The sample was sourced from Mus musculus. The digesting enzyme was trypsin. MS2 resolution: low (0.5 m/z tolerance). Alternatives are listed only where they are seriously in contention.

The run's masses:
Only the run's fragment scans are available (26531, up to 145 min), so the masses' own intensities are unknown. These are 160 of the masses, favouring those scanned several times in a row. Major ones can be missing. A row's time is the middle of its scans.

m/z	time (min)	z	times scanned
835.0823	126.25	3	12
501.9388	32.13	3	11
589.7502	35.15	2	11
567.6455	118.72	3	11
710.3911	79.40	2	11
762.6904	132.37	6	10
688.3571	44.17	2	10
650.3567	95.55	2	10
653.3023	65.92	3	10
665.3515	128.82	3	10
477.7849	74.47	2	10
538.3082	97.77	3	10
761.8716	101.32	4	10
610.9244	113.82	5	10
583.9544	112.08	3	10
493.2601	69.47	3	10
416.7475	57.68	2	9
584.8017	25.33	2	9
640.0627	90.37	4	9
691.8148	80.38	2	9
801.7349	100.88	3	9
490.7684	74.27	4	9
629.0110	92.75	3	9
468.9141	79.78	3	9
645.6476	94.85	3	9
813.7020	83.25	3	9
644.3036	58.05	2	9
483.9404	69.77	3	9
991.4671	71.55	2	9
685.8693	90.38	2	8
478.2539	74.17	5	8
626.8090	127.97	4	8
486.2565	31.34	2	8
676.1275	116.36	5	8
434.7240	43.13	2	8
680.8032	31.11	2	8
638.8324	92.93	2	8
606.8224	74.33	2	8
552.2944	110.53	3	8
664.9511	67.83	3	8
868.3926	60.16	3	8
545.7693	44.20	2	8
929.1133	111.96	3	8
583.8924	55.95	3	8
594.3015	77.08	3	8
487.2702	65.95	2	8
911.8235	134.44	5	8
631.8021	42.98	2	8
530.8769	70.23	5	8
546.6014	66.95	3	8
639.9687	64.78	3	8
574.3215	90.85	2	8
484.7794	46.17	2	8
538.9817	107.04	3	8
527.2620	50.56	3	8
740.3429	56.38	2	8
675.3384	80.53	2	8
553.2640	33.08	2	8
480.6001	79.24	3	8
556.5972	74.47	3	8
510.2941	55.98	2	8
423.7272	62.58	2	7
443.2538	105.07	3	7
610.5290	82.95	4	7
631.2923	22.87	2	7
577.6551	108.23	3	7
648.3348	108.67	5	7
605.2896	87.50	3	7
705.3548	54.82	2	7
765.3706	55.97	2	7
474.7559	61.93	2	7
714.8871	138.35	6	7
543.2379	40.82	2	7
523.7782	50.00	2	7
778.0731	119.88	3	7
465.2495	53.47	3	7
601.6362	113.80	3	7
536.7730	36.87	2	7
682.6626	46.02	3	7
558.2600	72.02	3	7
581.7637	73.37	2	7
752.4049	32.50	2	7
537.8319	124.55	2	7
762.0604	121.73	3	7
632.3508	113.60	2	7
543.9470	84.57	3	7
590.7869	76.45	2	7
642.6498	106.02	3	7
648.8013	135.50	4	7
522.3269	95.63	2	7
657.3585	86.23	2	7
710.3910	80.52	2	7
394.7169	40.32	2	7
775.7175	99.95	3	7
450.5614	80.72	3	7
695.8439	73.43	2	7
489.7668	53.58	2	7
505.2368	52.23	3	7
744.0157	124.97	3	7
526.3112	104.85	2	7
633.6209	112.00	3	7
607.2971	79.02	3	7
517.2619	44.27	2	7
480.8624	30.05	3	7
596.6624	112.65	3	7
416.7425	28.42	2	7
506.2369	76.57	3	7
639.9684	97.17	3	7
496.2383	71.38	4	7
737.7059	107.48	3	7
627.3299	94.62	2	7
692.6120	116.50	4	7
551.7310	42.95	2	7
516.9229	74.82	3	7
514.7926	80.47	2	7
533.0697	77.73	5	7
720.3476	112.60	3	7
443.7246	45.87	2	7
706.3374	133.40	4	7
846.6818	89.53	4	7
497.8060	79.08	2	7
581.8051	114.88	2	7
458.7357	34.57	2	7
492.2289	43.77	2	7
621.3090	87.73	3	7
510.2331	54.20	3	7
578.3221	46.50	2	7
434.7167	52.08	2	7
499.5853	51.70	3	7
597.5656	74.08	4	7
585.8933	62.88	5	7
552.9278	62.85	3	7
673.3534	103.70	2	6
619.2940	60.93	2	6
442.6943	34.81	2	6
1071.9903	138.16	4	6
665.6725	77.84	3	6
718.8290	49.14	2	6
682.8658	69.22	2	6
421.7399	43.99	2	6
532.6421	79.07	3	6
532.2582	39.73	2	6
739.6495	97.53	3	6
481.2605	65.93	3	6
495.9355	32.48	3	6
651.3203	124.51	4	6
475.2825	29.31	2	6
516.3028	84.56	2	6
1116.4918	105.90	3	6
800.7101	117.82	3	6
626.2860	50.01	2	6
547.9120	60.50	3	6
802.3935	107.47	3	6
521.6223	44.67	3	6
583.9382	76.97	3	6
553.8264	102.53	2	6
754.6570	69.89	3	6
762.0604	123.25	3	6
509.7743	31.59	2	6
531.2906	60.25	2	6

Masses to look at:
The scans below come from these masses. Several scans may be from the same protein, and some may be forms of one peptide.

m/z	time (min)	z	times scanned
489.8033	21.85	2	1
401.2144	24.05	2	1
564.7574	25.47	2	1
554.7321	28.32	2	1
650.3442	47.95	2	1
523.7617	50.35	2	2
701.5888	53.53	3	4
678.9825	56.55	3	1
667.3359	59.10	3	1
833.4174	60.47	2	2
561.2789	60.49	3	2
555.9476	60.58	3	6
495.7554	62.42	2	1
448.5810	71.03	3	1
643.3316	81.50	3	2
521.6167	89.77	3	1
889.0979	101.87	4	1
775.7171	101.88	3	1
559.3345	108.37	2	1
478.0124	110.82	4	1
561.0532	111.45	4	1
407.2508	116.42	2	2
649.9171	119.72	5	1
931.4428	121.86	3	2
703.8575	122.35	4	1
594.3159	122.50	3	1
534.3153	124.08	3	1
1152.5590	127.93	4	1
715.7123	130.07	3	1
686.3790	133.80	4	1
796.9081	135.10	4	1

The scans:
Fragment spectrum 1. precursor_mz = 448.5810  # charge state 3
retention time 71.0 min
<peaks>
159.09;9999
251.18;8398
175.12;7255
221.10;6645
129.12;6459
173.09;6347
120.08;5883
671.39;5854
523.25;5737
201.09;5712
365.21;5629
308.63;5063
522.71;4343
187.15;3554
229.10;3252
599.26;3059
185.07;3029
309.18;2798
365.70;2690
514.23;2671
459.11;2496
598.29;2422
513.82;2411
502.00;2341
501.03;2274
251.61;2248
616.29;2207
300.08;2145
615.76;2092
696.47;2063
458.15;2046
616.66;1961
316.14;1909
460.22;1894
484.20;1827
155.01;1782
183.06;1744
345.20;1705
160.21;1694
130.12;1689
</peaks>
Peak identities: 502.00 is y4 | 251.61 is y4++ | 616.29 is y11++ | 599.26 is b11++ | 129.12 is y1-H2O | 365.21 is y7++ or b7++ | 484.20 is b4 or y4-H2O | 598.29 is b5-NH3 or y5-NH3
Possible identities:
* LKKNMGGLMHSK, probability 90%
From: OTU domain-containing protein 7B (Otud7b, B2RUR8)

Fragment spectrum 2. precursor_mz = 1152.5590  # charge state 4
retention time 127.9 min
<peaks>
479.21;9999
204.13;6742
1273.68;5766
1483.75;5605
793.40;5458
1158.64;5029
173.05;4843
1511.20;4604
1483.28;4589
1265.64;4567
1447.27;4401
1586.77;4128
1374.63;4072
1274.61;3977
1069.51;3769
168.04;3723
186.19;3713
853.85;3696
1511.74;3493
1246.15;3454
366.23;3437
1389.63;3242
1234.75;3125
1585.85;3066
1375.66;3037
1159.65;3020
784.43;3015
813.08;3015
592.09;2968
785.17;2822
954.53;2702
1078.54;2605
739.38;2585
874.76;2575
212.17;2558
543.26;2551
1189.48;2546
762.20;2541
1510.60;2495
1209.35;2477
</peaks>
Peak identities: nothing assigned
Possible identities: no peptide assigned

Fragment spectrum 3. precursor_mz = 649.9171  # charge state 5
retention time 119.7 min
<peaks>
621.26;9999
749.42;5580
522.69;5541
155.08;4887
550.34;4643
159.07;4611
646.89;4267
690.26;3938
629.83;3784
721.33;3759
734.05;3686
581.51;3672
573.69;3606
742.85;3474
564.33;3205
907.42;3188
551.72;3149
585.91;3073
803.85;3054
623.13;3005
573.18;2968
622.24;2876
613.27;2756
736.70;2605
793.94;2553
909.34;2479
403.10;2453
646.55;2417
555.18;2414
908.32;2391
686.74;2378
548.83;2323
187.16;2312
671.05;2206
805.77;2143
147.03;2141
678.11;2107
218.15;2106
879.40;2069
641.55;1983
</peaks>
Peak identities: 147.03 is y1 +K | 218.15 is y2 +A | 403.10 is y4 +GQ | 550.34 is y5 +F | 621.26 is y6 +A | 749.42 is y7 +K | 909.34 is y8 +C(+57.02) | 721.33 is b6 | 907.42 is b7 +W | 522.69 is b8++ +H | 573.18 is b9++ +T | 629.83 is b10++ +I | 623.13 is b16+++ | 879.40 is a7 or y16-H2O++ | 646.55 is prec-H2O^5 | 159.07 is W immonium | 622.24 is y6 isotope
Possible identities:
* RC(+57.02)EAFGWHTIIVDGHSVEELC(+57.02)KAFGQAK, probability 99%
From: Transketolase (Tkt, P40142)

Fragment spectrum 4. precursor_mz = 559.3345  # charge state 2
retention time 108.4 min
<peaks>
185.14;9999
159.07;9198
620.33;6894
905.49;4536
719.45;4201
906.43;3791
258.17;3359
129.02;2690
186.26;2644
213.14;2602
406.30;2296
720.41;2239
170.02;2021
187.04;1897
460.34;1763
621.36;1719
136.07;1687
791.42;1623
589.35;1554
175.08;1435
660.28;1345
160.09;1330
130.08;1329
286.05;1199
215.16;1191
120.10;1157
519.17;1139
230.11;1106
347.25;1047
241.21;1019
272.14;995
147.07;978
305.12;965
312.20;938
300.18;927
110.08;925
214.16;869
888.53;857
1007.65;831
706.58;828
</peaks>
Peak identities: 147.07 is y1 +K | 305.12 is y3 +GT | 406.30 is y4 +T | 519.17 is y5 +L | 620.33 is y6 +T | 719.45 is y7 +V | 905.49 is y8 +W | 213.14 is b2 +VL | 129.02 is y1-H2O | 230.11 is y2-H2O | 185.14 is a2 | 159.07 is W immonium | 621.36 is y6 isotope | 720.41 is y7 isotope
Possible identities:
* VLWVTLTGTK, probability 99%
From: Hexokinase-3 (Hk3, Q3TRM8)

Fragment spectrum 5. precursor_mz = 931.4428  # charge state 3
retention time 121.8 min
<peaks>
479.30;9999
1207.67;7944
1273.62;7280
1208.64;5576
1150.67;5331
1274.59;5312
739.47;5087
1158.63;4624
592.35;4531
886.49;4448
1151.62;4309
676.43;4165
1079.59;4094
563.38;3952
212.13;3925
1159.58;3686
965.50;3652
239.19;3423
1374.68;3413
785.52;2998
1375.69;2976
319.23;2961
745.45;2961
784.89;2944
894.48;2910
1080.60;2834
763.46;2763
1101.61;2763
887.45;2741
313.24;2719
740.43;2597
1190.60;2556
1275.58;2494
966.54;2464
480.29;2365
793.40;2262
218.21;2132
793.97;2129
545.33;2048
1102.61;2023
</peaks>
Peak identities: nothing assigned
Possible identities: unidentified

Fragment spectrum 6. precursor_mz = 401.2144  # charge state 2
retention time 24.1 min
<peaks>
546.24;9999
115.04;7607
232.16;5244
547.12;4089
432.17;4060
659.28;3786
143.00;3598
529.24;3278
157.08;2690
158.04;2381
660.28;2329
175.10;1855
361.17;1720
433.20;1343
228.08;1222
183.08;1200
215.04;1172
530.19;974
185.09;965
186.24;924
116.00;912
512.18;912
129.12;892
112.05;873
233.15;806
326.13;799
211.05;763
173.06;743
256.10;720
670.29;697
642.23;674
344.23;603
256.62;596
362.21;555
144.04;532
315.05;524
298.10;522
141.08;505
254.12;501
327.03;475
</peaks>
Peak identities: 175.10 is y1 +R | 232.16 is y2 +G | 361.17 is y3 +E | 432.17 is y4 +A | 546.24 is y5 +N | 659.28 is y6 +L | 143.00 is b2 +AA | 256.10 is b3 +L | 157.08 is y1-H2O | 215.04 is y2-NH3 | 344.23 is y3-NH3 | 529.24 is y5-NH3 | 642.23 is y6-NH3 | 115.04 is a2 | 228.08 is a3 | 362.21 is y3 isotope | 433.20 is y4 isotope | 530.19 is y5-NH3 isotope | 547.12 is y5 isotope
Possible identities:
* AALNAEGR, probability 99%
From: Sucrase-isomaltase, intestinal (Mgam, A0A571BF69)

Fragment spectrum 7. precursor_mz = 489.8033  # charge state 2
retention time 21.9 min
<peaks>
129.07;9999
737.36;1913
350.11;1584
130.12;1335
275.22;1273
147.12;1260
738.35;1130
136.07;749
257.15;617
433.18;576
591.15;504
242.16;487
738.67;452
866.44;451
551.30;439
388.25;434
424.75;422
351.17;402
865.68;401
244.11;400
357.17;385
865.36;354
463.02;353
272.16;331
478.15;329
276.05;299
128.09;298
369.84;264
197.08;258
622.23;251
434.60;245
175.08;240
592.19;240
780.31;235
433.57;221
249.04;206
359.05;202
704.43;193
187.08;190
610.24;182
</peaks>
Peak identities: 147.12 is y1 +K | 275.22 is y2 +K | 388.25 is y3 +I | 551.30 is y4 +Y | 737.36 is y6 +DA | 433.18 is y7++ +K | 242.16 is b2 +IK | 357.17 is b3 +D | 591.15 is b5 +AY | 704.43 is b6 +I | 129.07 is y1-H2O | 257.15 is y2-H2O | 136.07 is Y immonium | 592.19 is b5 isotope | 738.35 is y6 isotope
Possible identities:
* IKDAYIKK, probability 99%
From: Complement component C9 (C9, P06683)

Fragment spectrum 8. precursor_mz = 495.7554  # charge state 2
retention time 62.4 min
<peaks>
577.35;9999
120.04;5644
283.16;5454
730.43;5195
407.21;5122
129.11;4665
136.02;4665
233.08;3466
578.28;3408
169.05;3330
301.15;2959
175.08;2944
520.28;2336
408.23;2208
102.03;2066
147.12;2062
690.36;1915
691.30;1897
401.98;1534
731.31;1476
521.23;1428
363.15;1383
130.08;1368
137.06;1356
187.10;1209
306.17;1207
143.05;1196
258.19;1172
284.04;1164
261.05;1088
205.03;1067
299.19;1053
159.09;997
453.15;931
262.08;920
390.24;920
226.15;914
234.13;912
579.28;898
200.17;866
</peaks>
Peak identities: 175.08 is y1 +R | 306.17 is y2 +M | 407.21 is y3 +T | 520.28 is y4 +I | 577.35 is y5 +G | 690.36 is y6 +L | 187.10 is b2 +EG | 301.15 is b3 +N | 169.05 is b2-H2O | 283.16 is b3-H2O | 453.15 is b5-H2O | 102.03 is a1 | 159.09 is a2 | 578.28 is y5 isotope
Possible identities:
* EGNLGITMR, probability 99%
From: Olfactomedin-4 (Olfm4, Q3UZZ4)

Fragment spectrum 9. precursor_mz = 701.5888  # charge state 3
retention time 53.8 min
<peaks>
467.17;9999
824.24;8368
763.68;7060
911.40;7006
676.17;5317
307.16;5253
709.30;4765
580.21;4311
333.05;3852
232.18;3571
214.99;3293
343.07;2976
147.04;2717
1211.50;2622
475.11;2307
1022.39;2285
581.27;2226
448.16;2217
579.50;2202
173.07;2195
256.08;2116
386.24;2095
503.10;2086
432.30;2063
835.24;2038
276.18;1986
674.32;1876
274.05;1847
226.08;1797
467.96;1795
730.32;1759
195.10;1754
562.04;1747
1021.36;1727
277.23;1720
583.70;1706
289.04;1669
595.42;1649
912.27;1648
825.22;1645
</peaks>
Peak identities: nothing assigned
Possible identities: no confident match

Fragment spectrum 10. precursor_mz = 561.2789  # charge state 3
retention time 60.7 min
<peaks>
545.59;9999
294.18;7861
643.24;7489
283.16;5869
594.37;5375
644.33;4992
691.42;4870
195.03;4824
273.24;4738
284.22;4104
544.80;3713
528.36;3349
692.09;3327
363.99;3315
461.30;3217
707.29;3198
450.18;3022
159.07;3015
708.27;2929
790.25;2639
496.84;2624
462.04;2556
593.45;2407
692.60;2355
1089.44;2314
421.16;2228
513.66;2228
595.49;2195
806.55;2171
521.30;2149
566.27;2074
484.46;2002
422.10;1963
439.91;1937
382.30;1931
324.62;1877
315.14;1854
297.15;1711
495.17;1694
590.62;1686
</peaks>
Peak identities: 450.18 is y4 | 521.30 is y5 +A | 707.29 is y7 +DA | 806.55 is y8 +V | 544.80 is y11++ +PGK | 363.99 is y11+++ | 461.30 is y14+++ +HGV | 495.17 is b4 | 484.46 is b14+++ | 283.16 is b2-H2O | 421.16 is b3-NH3 | 273.24 is a2 | 566.27 is a5 | 594.37 is b5 or y12++ | 691.42 is b6 or y14++ | 159.07 is W immonium
Possible identities:
* NWHGVPGKVDAAM(+15.99)AGR, probability 99%
From: Vitronectin (Vtn, P29788)

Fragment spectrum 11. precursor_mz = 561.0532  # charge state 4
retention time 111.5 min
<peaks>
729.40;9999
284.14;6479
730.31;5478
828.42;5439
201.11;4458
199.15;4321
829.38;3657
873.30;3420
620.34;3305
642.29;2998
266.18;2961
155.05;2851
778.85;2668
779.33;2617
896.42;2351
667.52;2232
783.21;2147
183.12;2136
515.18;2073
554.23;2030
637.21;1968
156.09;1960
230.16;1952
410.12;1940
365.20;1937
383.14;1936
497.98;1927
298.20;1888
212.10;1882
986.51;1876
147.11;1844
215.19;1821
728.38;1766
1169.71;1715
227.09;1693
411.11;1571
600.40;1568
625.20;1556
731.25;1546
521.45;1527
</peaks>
Peak identities: 147.11 is y1 +K | 284.14 is y2 +H | 383.14 is y3 +V | 642.29 is y5 +QM | 729.40 is y6 +S | 828.42 is y7 +V | 1169.71 is y10 +DLI | 728.38 is y13++ +GTK | 778.85 is y14++ +T | 515.18 is b5 | 266.18 is y2-H2O | 625.20 is y5-NH3 | 410.12 is b4-H2O | 554.23 is b6-H2O | 183.12 is b2-NH3 or y3-H2O++ | 365.20 is y3-H2O or y6++ | 730.31 is y6 isotope | 829.38 is y7 isotope
Possible identities:
* QADLSGITGTKDLIVSQMVHK, probability 99%
From: Serine protease inhibitor A3C (Serpina3c, P29621)

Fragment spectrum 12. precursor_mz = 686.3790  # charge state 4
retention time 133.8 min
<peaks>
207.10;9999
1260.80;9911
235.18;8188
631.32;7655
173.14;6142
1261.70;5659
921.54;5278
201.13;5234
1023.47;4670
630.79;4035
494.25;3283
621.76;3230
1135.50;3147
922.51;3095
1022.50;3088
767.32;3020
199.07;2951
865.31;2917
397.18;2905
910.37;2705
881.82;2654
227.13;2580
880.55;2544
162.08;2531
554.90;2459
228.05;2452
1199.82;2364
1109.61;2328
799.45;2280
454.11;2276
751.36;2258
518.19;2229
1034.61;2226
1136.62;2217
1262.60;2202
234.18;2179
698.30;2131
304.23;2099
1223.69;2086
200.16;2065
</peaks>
Peak identities: 234.18 is y2 +SK | 494.25 is y4 +IF | 751.36 is y6 +KE | 921.54 is y8 +GI | 1034.61 is y9 +L | 1260.80 is y11 +PE | 865.31 is y15++ | 698.30 is y18+++ +YSL | 799.45 is y21+++ +STD | 235.18 is b2 +FS | 207.10 is a2 | 518.19 is b5-H2O or y9++ | 922.51 is y8 isotope | 1261.70 is y11 isotope
Possible identities:
* FSISTDYSLKNILPELGIKEIFSK, probability 90%
From: Serine protease inhibitor A3C (Serpina3c, P29621)

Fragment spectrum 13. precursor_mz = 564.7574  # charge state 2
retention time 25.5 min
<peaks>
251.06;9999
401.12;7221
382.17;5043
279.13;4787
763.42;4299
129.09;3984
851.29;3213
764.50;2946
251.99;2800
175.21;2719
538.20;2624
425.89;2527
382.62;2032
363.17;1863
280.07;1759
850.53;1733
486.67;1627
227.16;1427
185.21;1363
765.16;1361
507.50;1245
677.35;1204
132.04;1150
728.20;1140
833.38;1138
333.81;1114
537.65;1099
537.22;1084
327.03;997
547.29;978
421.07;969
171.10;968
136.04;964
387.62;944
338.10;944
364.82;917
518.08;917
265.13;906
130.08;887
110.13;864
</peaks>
Peak identities: 175.21 is y1 +R | 401.12 is y3 +PE | 538.20 is y4 +H | 333.81 is y5++ +Q | 763.42 is y6 +P | 382.17 is y6++ | 850.53 is y7 +S | 425.89 is y7++ | 507.50 is y8++ +Y | 279.13 is b2 +DY | 728.20 is b6 | 833.38 is y7-NH3 | 251.06 is a2 | 338.10 is a3 | 110.13 is H immonium | 136.04 is Y immonium
Possible identities:
* DYSPQHPER, probability 99%
From: Olfactomedin-4 (Olfm4, Q3UZZ4)

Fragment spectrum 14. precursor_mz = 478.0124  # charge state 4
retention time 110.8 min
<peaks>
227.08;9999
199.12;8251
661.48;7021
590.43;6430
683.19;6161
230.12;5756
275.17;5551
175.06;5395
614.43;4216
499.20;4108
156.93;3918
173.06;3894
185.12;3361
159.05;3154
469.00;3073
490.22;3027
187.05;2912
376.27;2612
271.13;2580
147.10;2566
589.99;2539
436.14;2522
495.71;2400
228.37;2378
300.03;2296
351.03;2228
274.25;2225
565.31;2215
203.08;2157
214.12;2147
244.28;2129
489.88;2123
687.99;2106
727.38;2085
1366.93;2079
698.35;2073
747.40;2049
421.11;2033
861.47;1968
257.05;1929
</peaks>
Peak identities: 147.10 is y1 +K | 275.17 is y2 +K | 376.27 is y3 +T | 590.43 is y5 +TL | 661.48 is y6 +A | 861.47 is y8 +SL | 495.71 is y9++ +K | 683.19 is y12++ +DFL | 747.40 is y13++ +E | 187.05 is b2 +VS | 159.05 is a2 | 274.25 is a3
Possible identities:
* VSDNEDFLKSLATLTKK, probability 99%
From: Protein-arginine deiminase type-4 (Padi4, Q9Z183)

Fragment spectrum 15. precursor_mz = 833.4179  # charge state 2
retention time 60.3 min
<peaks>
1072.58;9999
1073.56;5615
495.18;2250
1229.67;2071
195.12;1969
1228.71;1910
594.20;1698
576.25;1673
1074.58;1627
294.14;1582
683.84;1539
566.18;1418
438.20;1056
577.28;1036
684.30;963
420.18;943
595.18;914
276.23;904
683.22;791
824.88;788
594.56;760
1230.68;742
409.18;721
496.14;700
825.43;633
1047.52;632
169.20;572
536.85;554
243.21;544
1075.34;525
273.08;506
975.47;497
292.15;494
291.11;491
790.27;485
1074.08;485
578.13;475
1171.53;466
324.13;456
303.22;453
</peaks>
Peak identities: 303.22 is y3 +AGR | 790.27 is y8 | 1072.58 is y11 +PGK | 1171.53 is y12 +V | 1228.71 is y13 +G | 683.84 is y14++ +H | 438.20 is b3 +NWH | 495.18 is b4 +G | 594.20 is b5 +V | 420.18 is b3-H2O | 273.08 is a2 | 566.18 is a5 | 576.25 is b5-H2O or y6 | 496.14 is b4 isotope | 1073.56 is y11 isotope
Possible identities:
* NWHGVPGKVDAAMAGR, probability 99%
From: Vitronectin (Vtn, P29788)

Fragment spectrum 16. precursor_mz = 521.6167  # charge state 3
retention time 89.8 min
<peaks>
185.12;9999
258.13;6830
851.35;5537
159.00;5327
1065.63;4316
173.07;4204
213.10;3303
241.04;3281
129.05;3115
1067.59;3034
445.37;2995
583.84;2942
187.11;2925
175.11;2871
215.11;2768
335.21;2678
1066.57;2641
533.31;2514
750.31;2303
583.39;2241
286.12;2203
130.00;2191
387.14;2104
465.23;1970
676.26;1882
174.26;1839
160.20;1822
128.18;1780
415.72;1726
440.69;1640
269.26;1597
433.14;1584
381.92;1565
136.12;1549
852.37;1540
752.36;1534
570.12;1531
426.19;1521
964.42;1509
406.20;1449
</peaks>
Against scan 4, the neutral mass is about 445.17 Da heavier. Recurring here: that scan's b2. Shifted by that mass: that scan's y3 to 750.31 (y6 here), y4 to 851.35 (y7 here), y5 to 964.42 (y8 here), y6 to 1065.63 (y9 here).
Peak identities: 175.11 is y1 +R | 335.21 is y2 +C(+57.02) | 750.31 is y6 | 851.35 is y7 +T | 426.19 is y7++ | 964.42 is y8 +L | 1065.63 is y9 +T | 533.31 is y9++ | 213.10 is b2 +VL | 185.12 is a2 | 676.26 is y5-NH3 or y11++ | 159.00 is W immonium | 852.37 is y7 isotope | 1066.57 is y9 isotope
Possible identities:
* VLWVTLTGTKEC(+57.02)R, probability 99%
From: Hexokinase-3 (Hk3, Q3TRM8)

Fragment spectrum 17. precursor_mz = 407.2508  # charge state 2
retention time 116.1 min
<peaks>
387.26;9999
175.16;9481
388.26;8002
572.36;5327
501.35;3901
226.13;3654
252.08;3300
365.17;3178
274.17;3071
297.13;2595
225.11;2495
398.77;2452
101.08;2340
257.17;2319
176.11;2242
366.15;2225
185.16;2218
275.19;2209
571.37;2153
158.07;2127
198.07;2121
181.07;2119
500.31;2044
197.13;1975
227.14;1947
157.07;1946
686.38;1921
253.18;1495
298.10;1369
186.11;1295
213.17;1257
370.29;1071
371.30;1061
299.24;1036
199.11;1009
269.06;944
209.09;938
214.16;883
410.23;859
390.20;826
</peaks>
Peak identities: 175.16 is y1 +R | 274.17 is y2 +V | 387.26 is y3 +L | 257.17 is b2 +QQ | 370.29 is b3 +L | 157.07 is y1-H2O | 158.07 is y1-NH3 | 410.23 is b4-NH3 | 101.08 is a1
Possible identities:
* QQLGLVR, probability 50%
* QLAAAALR, probability 15%
From: Predicted gene 1043 (Gm1043, A0A338P719), if the peptide is right

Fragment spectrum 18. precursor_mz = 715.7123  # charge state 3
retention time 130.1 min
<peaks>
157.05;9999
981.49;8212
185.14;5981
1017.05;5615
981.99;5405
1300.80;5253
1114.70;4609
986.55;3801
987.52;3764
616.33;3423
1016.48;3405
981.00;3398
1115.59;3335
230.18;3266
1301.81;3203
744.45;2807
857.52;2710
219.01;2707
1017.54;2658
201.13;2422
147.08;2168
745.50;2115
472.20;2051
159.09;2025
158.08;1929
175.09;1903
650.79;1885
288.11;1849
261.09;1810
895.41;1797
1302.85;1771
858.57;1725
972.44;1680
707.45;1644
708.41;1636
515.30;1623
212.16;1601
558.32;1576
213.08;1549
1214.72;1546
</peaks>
Peak identities: 175.09 is y1 +R | 515.30 is y4 +ILN | 616.33 is y5 +T | 744.45 is y6 +Q | 857.52 is y7 +L | 986.55 is y8 +E | 1114.70 is y9 +K | 558.32 is y9++ | 1300.80 is y11 +SV | 650.79 is y11++ | 707.45 is y12++ +I | 895.41 is y15++ +DME | 981.49 is y17++ +GD | 1016.48 is y18++ +A | 185.14 is b2 +LA | 472.20 is b5 +GDD | 157.05 is a2 or y1-H2O | 858.57 is y7 isotope | 1115.59 is y9 isotope | 1301.81 is y11 isotope
Possible identities:
* LAGDDMEISVKELQTILNR, probability 99%
From: Calpain-1 catalytic subunit (Capn1, O35350)

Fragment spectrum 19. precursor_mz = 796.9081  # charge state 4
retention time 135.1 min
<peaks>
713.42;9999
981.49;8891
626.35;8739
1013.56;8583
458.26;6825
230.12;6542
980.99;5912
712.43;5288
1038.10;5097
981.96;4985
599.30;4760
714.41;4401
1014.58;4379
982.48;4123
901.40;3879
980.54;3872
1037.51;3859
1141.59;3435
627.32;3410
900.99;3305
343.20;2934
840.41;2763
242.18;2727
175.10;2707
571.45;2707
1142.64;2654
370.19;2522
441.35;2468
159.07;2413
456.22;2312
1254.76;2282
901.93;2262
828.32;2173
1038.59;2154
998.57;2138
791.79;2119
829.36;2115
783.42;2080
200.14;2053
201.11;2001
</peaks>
Peak identities: 175.10 is y1 +R | 458.26 is y4 +PSV | 626.35 is y6 +PA | 713.42 is y7 +S | 828.32 is y8 +D | 1013.56 is y10 +GQ | 1141.59 is y11 +K | 571.45 is y11++ | 1254.76 is y12 +L | 791.79 is y15++ +EQA | 901.40 is y17++ +SM | 980.99 is y18++ +C(+57.02) | 1037.51 is y19++ +L | 230.12 is b2 +TQ | 343.20 is b3 +L | 599.30 is b5 +QQ | 712.43 is b6 +I | 840.41 is b7 +Q | 456.22 is b8++ +A | 998.57 is b9 +S | 980.54 is b9-H2O | 627.32 is y6 isotope | 714.41 is y7 isotope | 1014.58 is y10 isotope | 1142.64 is y11 isotope
Possible identities:
* TQLQQIQASLLC(+57.02)SMEQALKGQDSPAPSVR, probability 99%
From: Hexokinase-3 (Hk3, Q3TRM8)

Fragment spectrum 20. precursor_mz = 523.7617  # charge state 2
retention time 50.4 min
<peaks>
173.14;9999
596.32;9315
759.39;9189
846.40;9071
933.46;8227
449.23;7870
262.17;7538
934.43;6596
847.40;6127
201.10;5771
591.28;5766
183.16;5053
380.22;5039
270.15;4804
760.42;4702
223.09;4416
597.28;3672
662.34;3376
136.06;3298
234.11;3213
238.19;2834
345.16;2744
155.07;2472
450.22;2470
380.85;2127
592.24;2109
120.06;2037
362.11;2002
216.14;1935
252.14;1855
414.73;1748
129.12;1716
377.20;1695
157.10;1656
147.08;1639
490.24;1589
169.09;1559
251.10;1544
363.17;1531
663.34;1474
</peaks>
Peak identities: 147.08 is y1 +K | 234.11 is y2 +S | 362.11 is y3 +Q | 449.23 is y4 +S | 596.32 is y5 +F | 759.39 is y6 +Y | 380.22 is y6++ | 846.40 is y7 +S | 933.46 is y8 +S | 201.10 is b2 +LS | 129.12 is y1-H2O | 345.16 is y3-NH3 | 414.73 is y7-H2O++ | 183.16 is b2-H2O | 270.15 is b3-H2O | 173.14 is a2 | 216.14 is y2-H2O or y4-H2O++ | 120.06 is F immonium | 136.06 is Y immonium | 450.22 is y4 isotope | 597.28 is y5 isotope | 760.42 is y6 isotope | 847.40 is y7 isotope
Possible identities:
* LSSYFSQSK, probability 99%
From: Complement component C9 (C9, P06683)

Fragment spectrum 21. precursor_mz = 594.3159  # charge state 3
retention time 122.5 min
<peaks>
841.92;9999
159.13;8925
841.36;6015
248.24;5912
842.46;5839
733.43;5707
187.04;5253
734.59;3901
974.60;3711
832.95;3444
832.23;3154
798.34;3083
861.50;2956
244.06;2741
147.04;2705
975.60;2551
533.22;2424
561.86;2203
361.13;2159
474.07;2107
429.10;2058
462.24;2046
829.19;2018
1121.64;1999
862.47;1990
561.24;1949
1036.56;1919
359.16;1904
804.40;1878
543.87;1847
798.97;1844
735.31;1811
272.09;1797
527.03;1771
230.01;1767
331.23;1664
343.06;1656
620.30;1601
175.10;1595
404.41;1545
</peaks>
Compared with scan 14, this peptide measures about 128.09 Da lighter. Shared peaks include that scan's b2 and y1. Shifted by that mass: scan 14's y3 to 248.24 (y2 here), y5 to 462.24 (y4 here), y6 to 533.22 (y5 here), y8 to 733.43 (y7 here).
Peak identities: 147.04 is y1 +K | 248.24 is y2 +T | 361.13 is y3 +L | 462.24 is y4 +T | 533.22 is y5 +A | 733.43 is y7 +SL | 861.50 is y8 +K | 974.60 is y9 +L | 1121.64 is y10 +F | 798.34 is y14++ | 841.92 is y15++ +S | 187.04 is b2 +VS | 230.01 is y2-H2O | 159.13 is a2 | 561.24 is y10++ or y15+++ | 862.47 is y8 isotope | 975.60 is y9 isotope
Possible identities:
* VSDNEDFLKSLATLTK, probability 99%
From: Protein-arginine deiminase type-4 (Padi4, Q9Z183)

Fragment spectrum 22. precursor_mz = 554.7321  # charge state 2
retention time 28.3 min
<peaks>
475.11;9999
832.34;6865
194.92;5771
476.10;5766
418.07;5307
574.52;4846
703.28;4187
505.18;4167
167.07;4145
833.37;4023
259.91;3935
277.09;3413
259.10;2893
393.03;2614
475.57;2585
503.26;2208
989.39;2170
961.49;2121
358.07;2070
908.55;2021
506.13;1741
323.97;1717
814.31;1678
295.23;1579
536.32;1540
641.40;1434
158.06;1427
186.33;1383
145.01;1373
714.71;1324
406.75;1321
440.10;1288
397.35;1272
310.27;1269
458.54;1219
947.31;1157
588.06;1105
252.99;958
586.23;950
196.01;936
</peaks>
Peak identities: 574.52 is y6 | 703.28 is y7 +E | 832.34 is y8 +E | 961.49 is y9 +E | 277.09 is b2 +M(+15.99)E | 158.06 is y1-NH3 | 814.31 is y8-H2O | 259.10 is b2-H2O | 833.37 is y8 isotope
Possible identities:
* M(+15.99)EEEEGAAAR, probability 90%
From: Mitogen-activated protein kinase kinase kinase 10 (Map3k10, Q66L42)

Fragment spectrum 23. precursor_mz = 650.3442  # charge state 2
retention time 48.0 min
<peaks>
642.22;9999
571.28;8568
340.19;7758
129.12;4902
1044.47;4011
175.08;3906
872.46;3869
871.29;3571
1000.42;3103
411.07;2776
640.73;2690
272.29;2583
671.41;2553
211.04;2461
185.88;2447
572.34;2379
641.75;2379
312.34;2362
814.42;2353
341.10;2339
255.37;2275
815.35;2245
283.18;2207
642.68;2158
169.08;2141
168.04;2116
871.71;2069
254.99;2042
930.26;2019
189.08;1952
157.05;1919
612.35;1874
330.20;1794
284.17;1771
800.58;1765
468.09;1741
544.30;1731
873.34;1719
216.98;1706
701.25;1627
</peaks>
Peak identities: 175.08 is y1 +R | 272.29 is y2 +P | 1044.47 is y9 | 671.41 is b6 | 157.05 is y1-H2O | 612.35 is y5-NH3 | 129.12 is a1 | 642.22 is prec-NH3++
Possible identities:
* RVDSVNPPYPR, probability 80%
From: Vitronectin (Vtn, P29788), if the peptide is right

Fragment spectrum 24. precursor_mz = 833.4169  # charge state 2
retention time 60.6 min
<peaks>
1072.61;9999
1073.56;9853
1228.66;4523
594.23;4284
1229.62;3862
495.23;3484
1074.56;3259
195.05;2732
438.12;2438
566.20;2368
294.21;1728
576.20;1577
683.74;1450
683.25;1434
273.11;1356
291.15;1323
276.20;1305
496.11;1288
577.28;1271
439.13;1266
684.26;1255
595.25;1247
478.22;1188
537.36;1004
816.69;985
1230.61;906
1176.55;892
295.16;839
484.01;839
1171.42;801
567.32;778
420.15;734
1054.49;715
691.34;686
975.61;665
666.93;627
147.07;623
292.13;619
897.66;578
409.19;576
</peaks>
Same precursor as scan 15 and at about the same time. The peaks in common include scan 15's b3, b4, b5, y11 and y13.
Peak identities: 1072.61 is y11 | 1228.66 is y13 +GV | 683.25 is y14++ +H | 438.12 is b3 +NWH | 495.23 is b4 +G | 594.23 is b5 +V | 1054.49 is y11-H2O | 420.15 is b3-H2O | 478.22 is b4-NH3 | 273.11 is a2 | 566.20 is a5 | 576.20 is b5-H2O or y6 | 496.11 is b4 isotope | 595.25 is b5 isotope | 1229.62 is y13 isotope
Possible identities:
* NWHGVPGKVDAAMAGR, probability 99%
From: Vitronectin (Vtn, P29788)

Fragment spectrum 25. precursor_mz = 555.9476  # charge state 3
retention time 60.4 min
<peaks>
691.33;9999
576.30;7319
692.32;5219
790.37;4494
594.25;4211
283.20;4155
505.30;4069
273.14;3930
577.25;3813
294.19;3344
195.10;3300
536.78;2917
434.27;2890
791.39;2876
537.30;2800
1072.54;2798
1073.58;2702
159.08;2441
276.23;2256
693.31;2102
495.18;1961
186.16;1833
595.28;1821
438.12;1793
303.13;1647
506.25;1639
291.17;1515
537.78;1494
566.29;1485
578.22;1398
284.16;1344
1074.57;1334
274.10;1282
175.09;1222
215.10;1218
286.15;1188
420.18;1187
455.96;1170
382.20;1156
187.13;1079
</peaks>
The same neutral mass as scan 15, at another charge and at about the same time. The peaks in common include that scan's b3, b4, b5, y3, y8 and y11.
Peak identities: 175.09 is y1 +R | 303.13 is y3 +AG | 434.27 is y4 +M | 505.30 is y5 +A | 576.30 is y6 +A | 790.37 is y8 +VD | 1072.54 is y11 +PGK | 438.12 is b3 +NWH | 495.18 is b4 +G | 594.25 is b5 +V | 215.10 is y2-NH3 | 286.15 is y3-NH3 | 420.18 is b3-H2O | 273.14 is a2 | 566.29 is a5 | 536.78 is y11++ or b10-H2O++ | 691.33 is y7 or b6 | 159.08 is W immonium | 506.25 is y5 isotope | 595.28 is b5 isotope | 791.39 is y8 isotope
Possible identities:
* NWHGVPGKVDAAMAGR, probability 99%
From: Vitronectin (Vtn, P29788)

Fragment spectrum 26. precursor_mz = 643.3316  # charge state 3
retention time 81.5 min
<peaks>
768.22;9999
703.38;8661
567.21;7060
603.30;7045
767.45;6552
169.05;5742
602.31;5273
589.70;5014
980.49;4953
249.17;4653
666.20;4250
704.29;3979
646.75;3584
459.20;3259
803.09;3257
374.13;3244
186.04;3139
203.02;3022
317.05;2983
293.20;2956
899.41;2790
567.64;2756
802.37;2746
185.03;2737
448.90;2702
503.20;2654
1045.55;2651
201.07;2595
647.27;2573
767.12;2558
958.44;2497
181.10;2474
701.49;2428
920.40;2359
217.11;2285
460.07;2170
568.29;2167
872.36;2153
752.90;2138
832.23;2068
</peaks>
Peak identities: 567.21 is y5 | 666.20 is y6 +V | 767.45 is y7 +T | 980.49 is y9 +NV | 317.05 is b3 +TKS | 603.30 is b7 | 201.07 is y2-NH3
Possible identities:
* TKSTGGAPTFNVTVTM(+15.99)TAK, probability 90%
From: Profilin-1 (Pfn1, P62962)

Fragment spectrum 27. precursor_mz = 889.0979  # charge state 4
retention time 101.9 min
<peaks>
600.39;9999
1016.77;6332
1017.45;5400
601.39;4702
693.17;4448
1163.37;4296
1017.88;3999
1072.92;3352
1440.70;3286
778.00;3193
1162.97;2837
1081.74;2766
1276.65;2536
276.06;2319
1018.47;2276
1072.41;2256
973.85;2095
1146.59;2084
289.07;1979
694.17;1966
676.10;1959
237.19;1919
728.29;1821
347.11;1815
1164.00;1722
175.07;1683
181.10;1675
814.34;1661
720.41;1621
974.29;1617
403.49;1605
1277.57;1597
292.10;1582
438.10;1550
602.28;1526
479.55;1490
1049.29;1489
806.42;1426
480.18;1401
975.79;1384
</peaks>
Peak identities: 175.07 is y1 +R | 276.06 is y2 +T | 600.39 is y5 +PQV | 728.29 is y6 +K | 1276.65 is y10 | 720.41 is y11++ +Y | 778.00 is y12++ +D | 973.85 is y15++ +C(+57.02)C(+57.02)A | 1162.97 is y18++ +YQS | 289.07 is b2 +C(+57.02)Q | 693.17 is b5 +C(+57.02)DE | 347.11 is b5++ | 806.42 is b6 +L | 676.10 is b5-NH3 | 1016.77 is y16++ or y8 | 1049.29 is b8-H2O or b16-H2O++ | 1072.41 is y17-NH3++ or y17-H2O++ | 601.39 is y5 isotope | 694.17 is b5 isotope | 1277.57 is y10 isotope
Possible identities:
* C(+57.02)QC(+57.02)DELC(+57.02)TYYQSC(+57.02)C(+57.02)ADYMEQC(+57.02)KPQVTR, probability 99%
From: Vitronectin (Vtn, P29788)

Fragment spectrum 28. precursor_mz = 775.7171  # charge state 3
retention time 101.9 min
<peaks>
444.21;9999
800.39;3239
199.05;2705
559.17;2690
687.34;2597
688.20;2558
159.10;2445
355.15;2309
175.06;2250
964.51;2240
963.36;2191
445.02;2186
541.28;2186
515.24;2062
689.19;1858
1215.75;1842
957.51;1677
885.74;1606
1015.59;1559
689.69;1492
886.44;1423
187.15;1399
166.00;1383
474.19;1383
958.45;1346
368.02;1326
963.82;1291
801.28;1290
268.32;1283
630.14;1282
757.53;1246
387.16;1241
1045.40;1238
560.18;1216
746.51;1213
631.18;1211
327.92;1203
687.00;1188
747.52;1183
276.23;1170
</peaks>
Peak identities: nothing assigned
Possible identities: unknown

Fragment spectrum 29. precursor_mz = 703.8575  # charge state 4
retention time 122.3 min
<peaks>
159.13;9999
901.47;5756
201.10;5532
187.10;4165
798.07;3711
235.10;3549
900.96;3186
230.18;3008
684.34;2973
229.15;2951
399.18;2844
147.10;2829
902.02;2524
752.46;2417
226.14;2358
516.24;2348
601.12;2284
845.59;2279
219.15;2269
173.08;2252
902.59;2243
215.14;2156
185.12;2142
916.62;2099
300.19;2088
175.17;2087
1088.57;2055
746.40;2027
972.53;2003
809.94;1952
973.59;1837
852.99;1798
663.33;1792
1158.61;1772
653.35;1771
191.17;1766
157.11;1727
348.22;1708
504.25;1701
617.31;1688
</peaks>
Peak identities: 147.10 is y1 +K | 504.25 is y5 | 617.31 is y6 +L | 746.40 is y7 +E | 845.59 is y8 +V | 916.62 is y9 +A | 901.47 is y18++ | 601.12 is y18+++ | 187.10 is b2 +SV | 230.18 is y2-H2O | 684.34 is b7-H2O | 159.13 is a2
Possible identities:
* SVPMSTVFYPSDGVATEKAVELAANTK, probability 90%
From: Transketolase (Tkt, P40142)

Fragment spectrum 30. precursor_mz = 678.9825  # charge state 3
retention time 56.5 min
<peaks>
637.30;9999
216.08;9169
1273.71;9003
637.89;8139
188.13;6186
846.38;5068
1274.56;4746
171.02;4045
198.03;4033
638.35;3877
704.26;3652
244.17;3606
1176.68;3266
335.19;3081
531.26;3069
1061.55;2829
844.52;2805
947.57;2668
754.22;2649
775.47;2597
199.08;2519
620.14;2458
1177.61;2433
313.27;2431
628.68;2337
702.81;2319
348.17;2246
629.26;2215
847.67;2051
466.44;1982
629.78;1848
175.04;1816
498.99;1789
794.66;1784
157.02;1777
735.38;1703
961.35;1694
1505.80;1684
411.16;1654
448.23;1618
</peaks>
Peak identities: 175.04 is y1 +R | 335.19 is y2 +C(+57.02) | 448.23 is y3 +L | 704.26 is y5 +QK | 775.47 is y6 +A | 846.38 is y7 +A | 947.57 is y8 +T | 1061.55 is y9 +N | 531.26 is y9++ | 1176.68 is y10 +D | 1273.71 is y11 +P | 637.30 is y11++ | 702.81 is y12++ +M | 1505.80 is y13 +T | 961.35 is y17++ | 216.08 is b2 +NT | 794.66 is b15++ | 198.03 is b2-H2O | 188.13 is a2 | 1177.61 is y10 isotope | 1274.56 is y11 isotope
Possible identities:
* NTDQATMPDNTAAQKLC(+57.02)R, probability 99%
From: Myosin-14 (Myh14, Q6URW6)

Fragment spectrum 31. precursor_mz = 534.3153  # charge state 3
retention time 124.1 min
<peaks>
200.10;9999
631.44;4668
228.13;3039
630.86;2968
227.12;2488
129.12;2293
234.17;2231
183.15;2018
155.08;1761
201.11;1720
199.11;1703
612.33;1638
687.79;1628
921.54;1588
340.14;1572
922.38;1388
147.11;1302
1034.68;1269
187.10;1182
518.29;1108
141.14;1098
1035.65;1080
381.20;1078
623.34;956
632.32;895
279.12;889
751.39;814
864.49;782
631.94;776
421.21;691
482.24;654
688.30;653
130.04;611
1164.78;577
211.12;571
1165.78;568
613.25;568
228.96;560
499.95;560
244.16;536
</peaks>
Against scan 12, the neutral mass is about 1141.56 Da lighter. Shared peaks include scan 12's y2, y6, y8 and y9.
Peak identities: 147.11 is y1 +K | 234.17 is y2 +S | 381.20 is y3 +F | 623.34 is y5 +EI | 751.39 is y6 +K | 864.49 is y7 +I | 921.54 is y8 +G | 1034.68 is y9 +L | 518.29 is y9++ | 630.86 is y11++ +PE | 687.79 is y12++ +L | 228.13 is b2 +NI | 129.12 is y1-H2O | 211.12 is b2-NH3 | 200.10 is a2
Possible identities:
* NILPELGIKEIFSK, probability 99%
From: Serine protease inhibitor A3C (Serpina3c, P29621)

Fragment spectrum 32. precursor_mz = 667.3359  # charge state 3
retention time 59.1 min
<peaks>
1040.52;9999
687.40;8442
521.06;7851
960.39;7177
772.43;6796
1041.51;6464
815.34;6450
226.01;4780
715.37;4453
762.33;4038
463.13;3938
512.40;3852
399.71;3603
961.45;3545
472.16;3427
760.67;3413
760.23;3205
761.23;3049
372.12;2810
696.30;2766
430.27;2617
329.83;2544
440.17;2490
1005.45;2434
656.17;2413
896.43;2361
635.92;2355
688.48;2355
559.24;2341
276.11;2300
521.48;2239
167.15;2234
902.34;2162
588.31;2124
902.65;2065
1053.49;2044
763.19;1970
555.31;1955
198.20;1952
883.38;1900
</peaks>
Peak identities: 430.27 is y4 | 559.24 is y5 +E | 687.40 is y6 +Q | 815.34 is y7 +Q | 1040.52 is y9 +PQ | 521.06 is y9++ | 588.31 is b5 | 760.23 is b7 +GD | 960.39 is b9 +LS | 555.31 is y10-H2O++ | 276.11 is a2 | 688.48 is y6 isotope | 961.45 is b9 isotope | 1041.51 is y9 isotope
Possible identities:
* M(+15.99)RGQVGDLSPQQQEALAR, probability 90%
From: SEC14-like protein 4 (Sec14l4, Q8R0F9)

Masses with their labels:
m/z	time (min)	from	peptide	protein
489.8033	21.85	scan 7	IKDAYIKK	C9
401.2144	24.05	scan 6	AALNAEGR	Mgam
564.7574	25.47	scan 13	DYSPQHPER	Olfm4
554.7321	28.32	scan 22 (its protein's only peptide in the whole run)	M(+15.99)EEEEGAAAR	Map3k10 (rests on one peptide)
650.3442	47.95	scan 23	RVDSVNPPYPR (uncertain)	Vtn, if the peptide is right
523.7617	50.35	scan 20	LSSYFSQSK	C9
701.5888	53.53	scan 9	unassigned	-
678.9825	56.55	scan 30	NTDQATMPDNTAAQKLC(+57.02)R	Myh14
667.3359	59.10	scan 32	M(+15.99)RGQVGDLSPQQQEALAR	Sec14l4
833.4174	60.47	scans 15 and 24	NWHGVPGKVDAAMAGR	Vtn
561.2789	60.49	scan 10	NWHGVPGKVDAAM(+15.99)AGR	Vtn
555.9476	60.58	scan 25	NWHGVPGKVDAAMAGR	Vtn
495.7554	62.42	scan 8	EGNLGITMR	Olfm4
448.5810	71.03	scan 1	LKKNMGGLMHSK	Otud7b
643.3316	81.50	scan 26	TKSTGGAPTFNVTVTM(+15.99)TAK	Pfn1
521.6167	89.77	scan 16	VLWVTLTGTKEC(+57.02)R	Hk3
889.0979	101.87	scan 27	C(+57.02)QC(+57.02)DELC(+57.02)TYYQSC(+57.02)C(+57.02)ADYMEQC(+57.02)KPQVTR	Vtn
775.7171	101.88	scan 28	unassigned	-
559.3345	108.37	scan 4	VLWVTLTGTK	Hk3
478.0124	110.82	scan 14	VSDNEDFLKSLATLTKK	Padi4
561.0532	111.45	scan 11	QADLSGITGTKDLIVSQMVHK	Serpina3c
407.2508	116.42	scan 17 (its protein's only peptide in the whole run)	QQLGLVR (uncertain)	Predicted gene 1043 (A0A338P719), if the peptide is right (rests on one peptide)
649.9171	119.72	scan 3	RC(+57.02)EAFGWHTIIVDGHSVEELC(+57.02)KAFGQAK	Tkt
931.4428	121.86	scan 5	unassigned	-
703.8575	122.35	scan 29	SVPMSTVFYPSDGVATEKAVELAANTK	Tkt
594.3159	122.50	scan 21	VSDNEDFLKSLATLTK	Padi4
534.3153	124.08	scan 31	NILPELGIKEIFSK	Serpina3c
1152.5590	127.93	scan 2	unassigned	-
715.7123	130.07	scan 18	LAGDDMEISVKELQTILNR	Capn1
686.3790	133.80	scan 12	FSISTDYSLKNILPELGIKEIFSK	Serpina3c
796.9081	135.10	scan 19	TQLQQIQASLLC(+57.02)SMEQALKGQDSPAPSVR	Hk3

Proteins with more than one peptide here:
- Scans 3 and 29: 2 peptides of Transketolase (Tkt, P40142). These scans cover residues 205-232 and 439-465 of its 623 residues.
- Scans 4, 16 and 19: 3 peptides of Hexokinase-3 (Hk3, Q3TRM8). These scans cover residues 43-71 and 103-115 of its 922 residues.
- Scans 7 and 20: 2 peptides of Complement component C9 (C9, P06683). These scans cover residues 281-289 and 487-494 of its 548 residues.
- Scans 8 and 13: 2 peptides of Olfactomedin-4 (Olfm4, Q3UZZ4). These scans cover residues 269-277 and 456-464 of its 505 residues.
- Scans 10, 15, 24, 25 and 27: 2 peptides of Vitronectin (Vtn, P29788). These scans cover residues 38-64 and 337-352 of its 478 residues. Scan 23 may belong here too.
- Scans 11, 12 and 31: 3 peptides of Serine protease inhibitor A3C (Serpina3c, P29621). These scans cover residues 314-358 of its 417 residues.
- Scans 14 and 21: 2 peptides of Protein-arginine deiminase type-4 (Padi4, Q9Z183). These scans cover residues 313-329 of its 666 residues.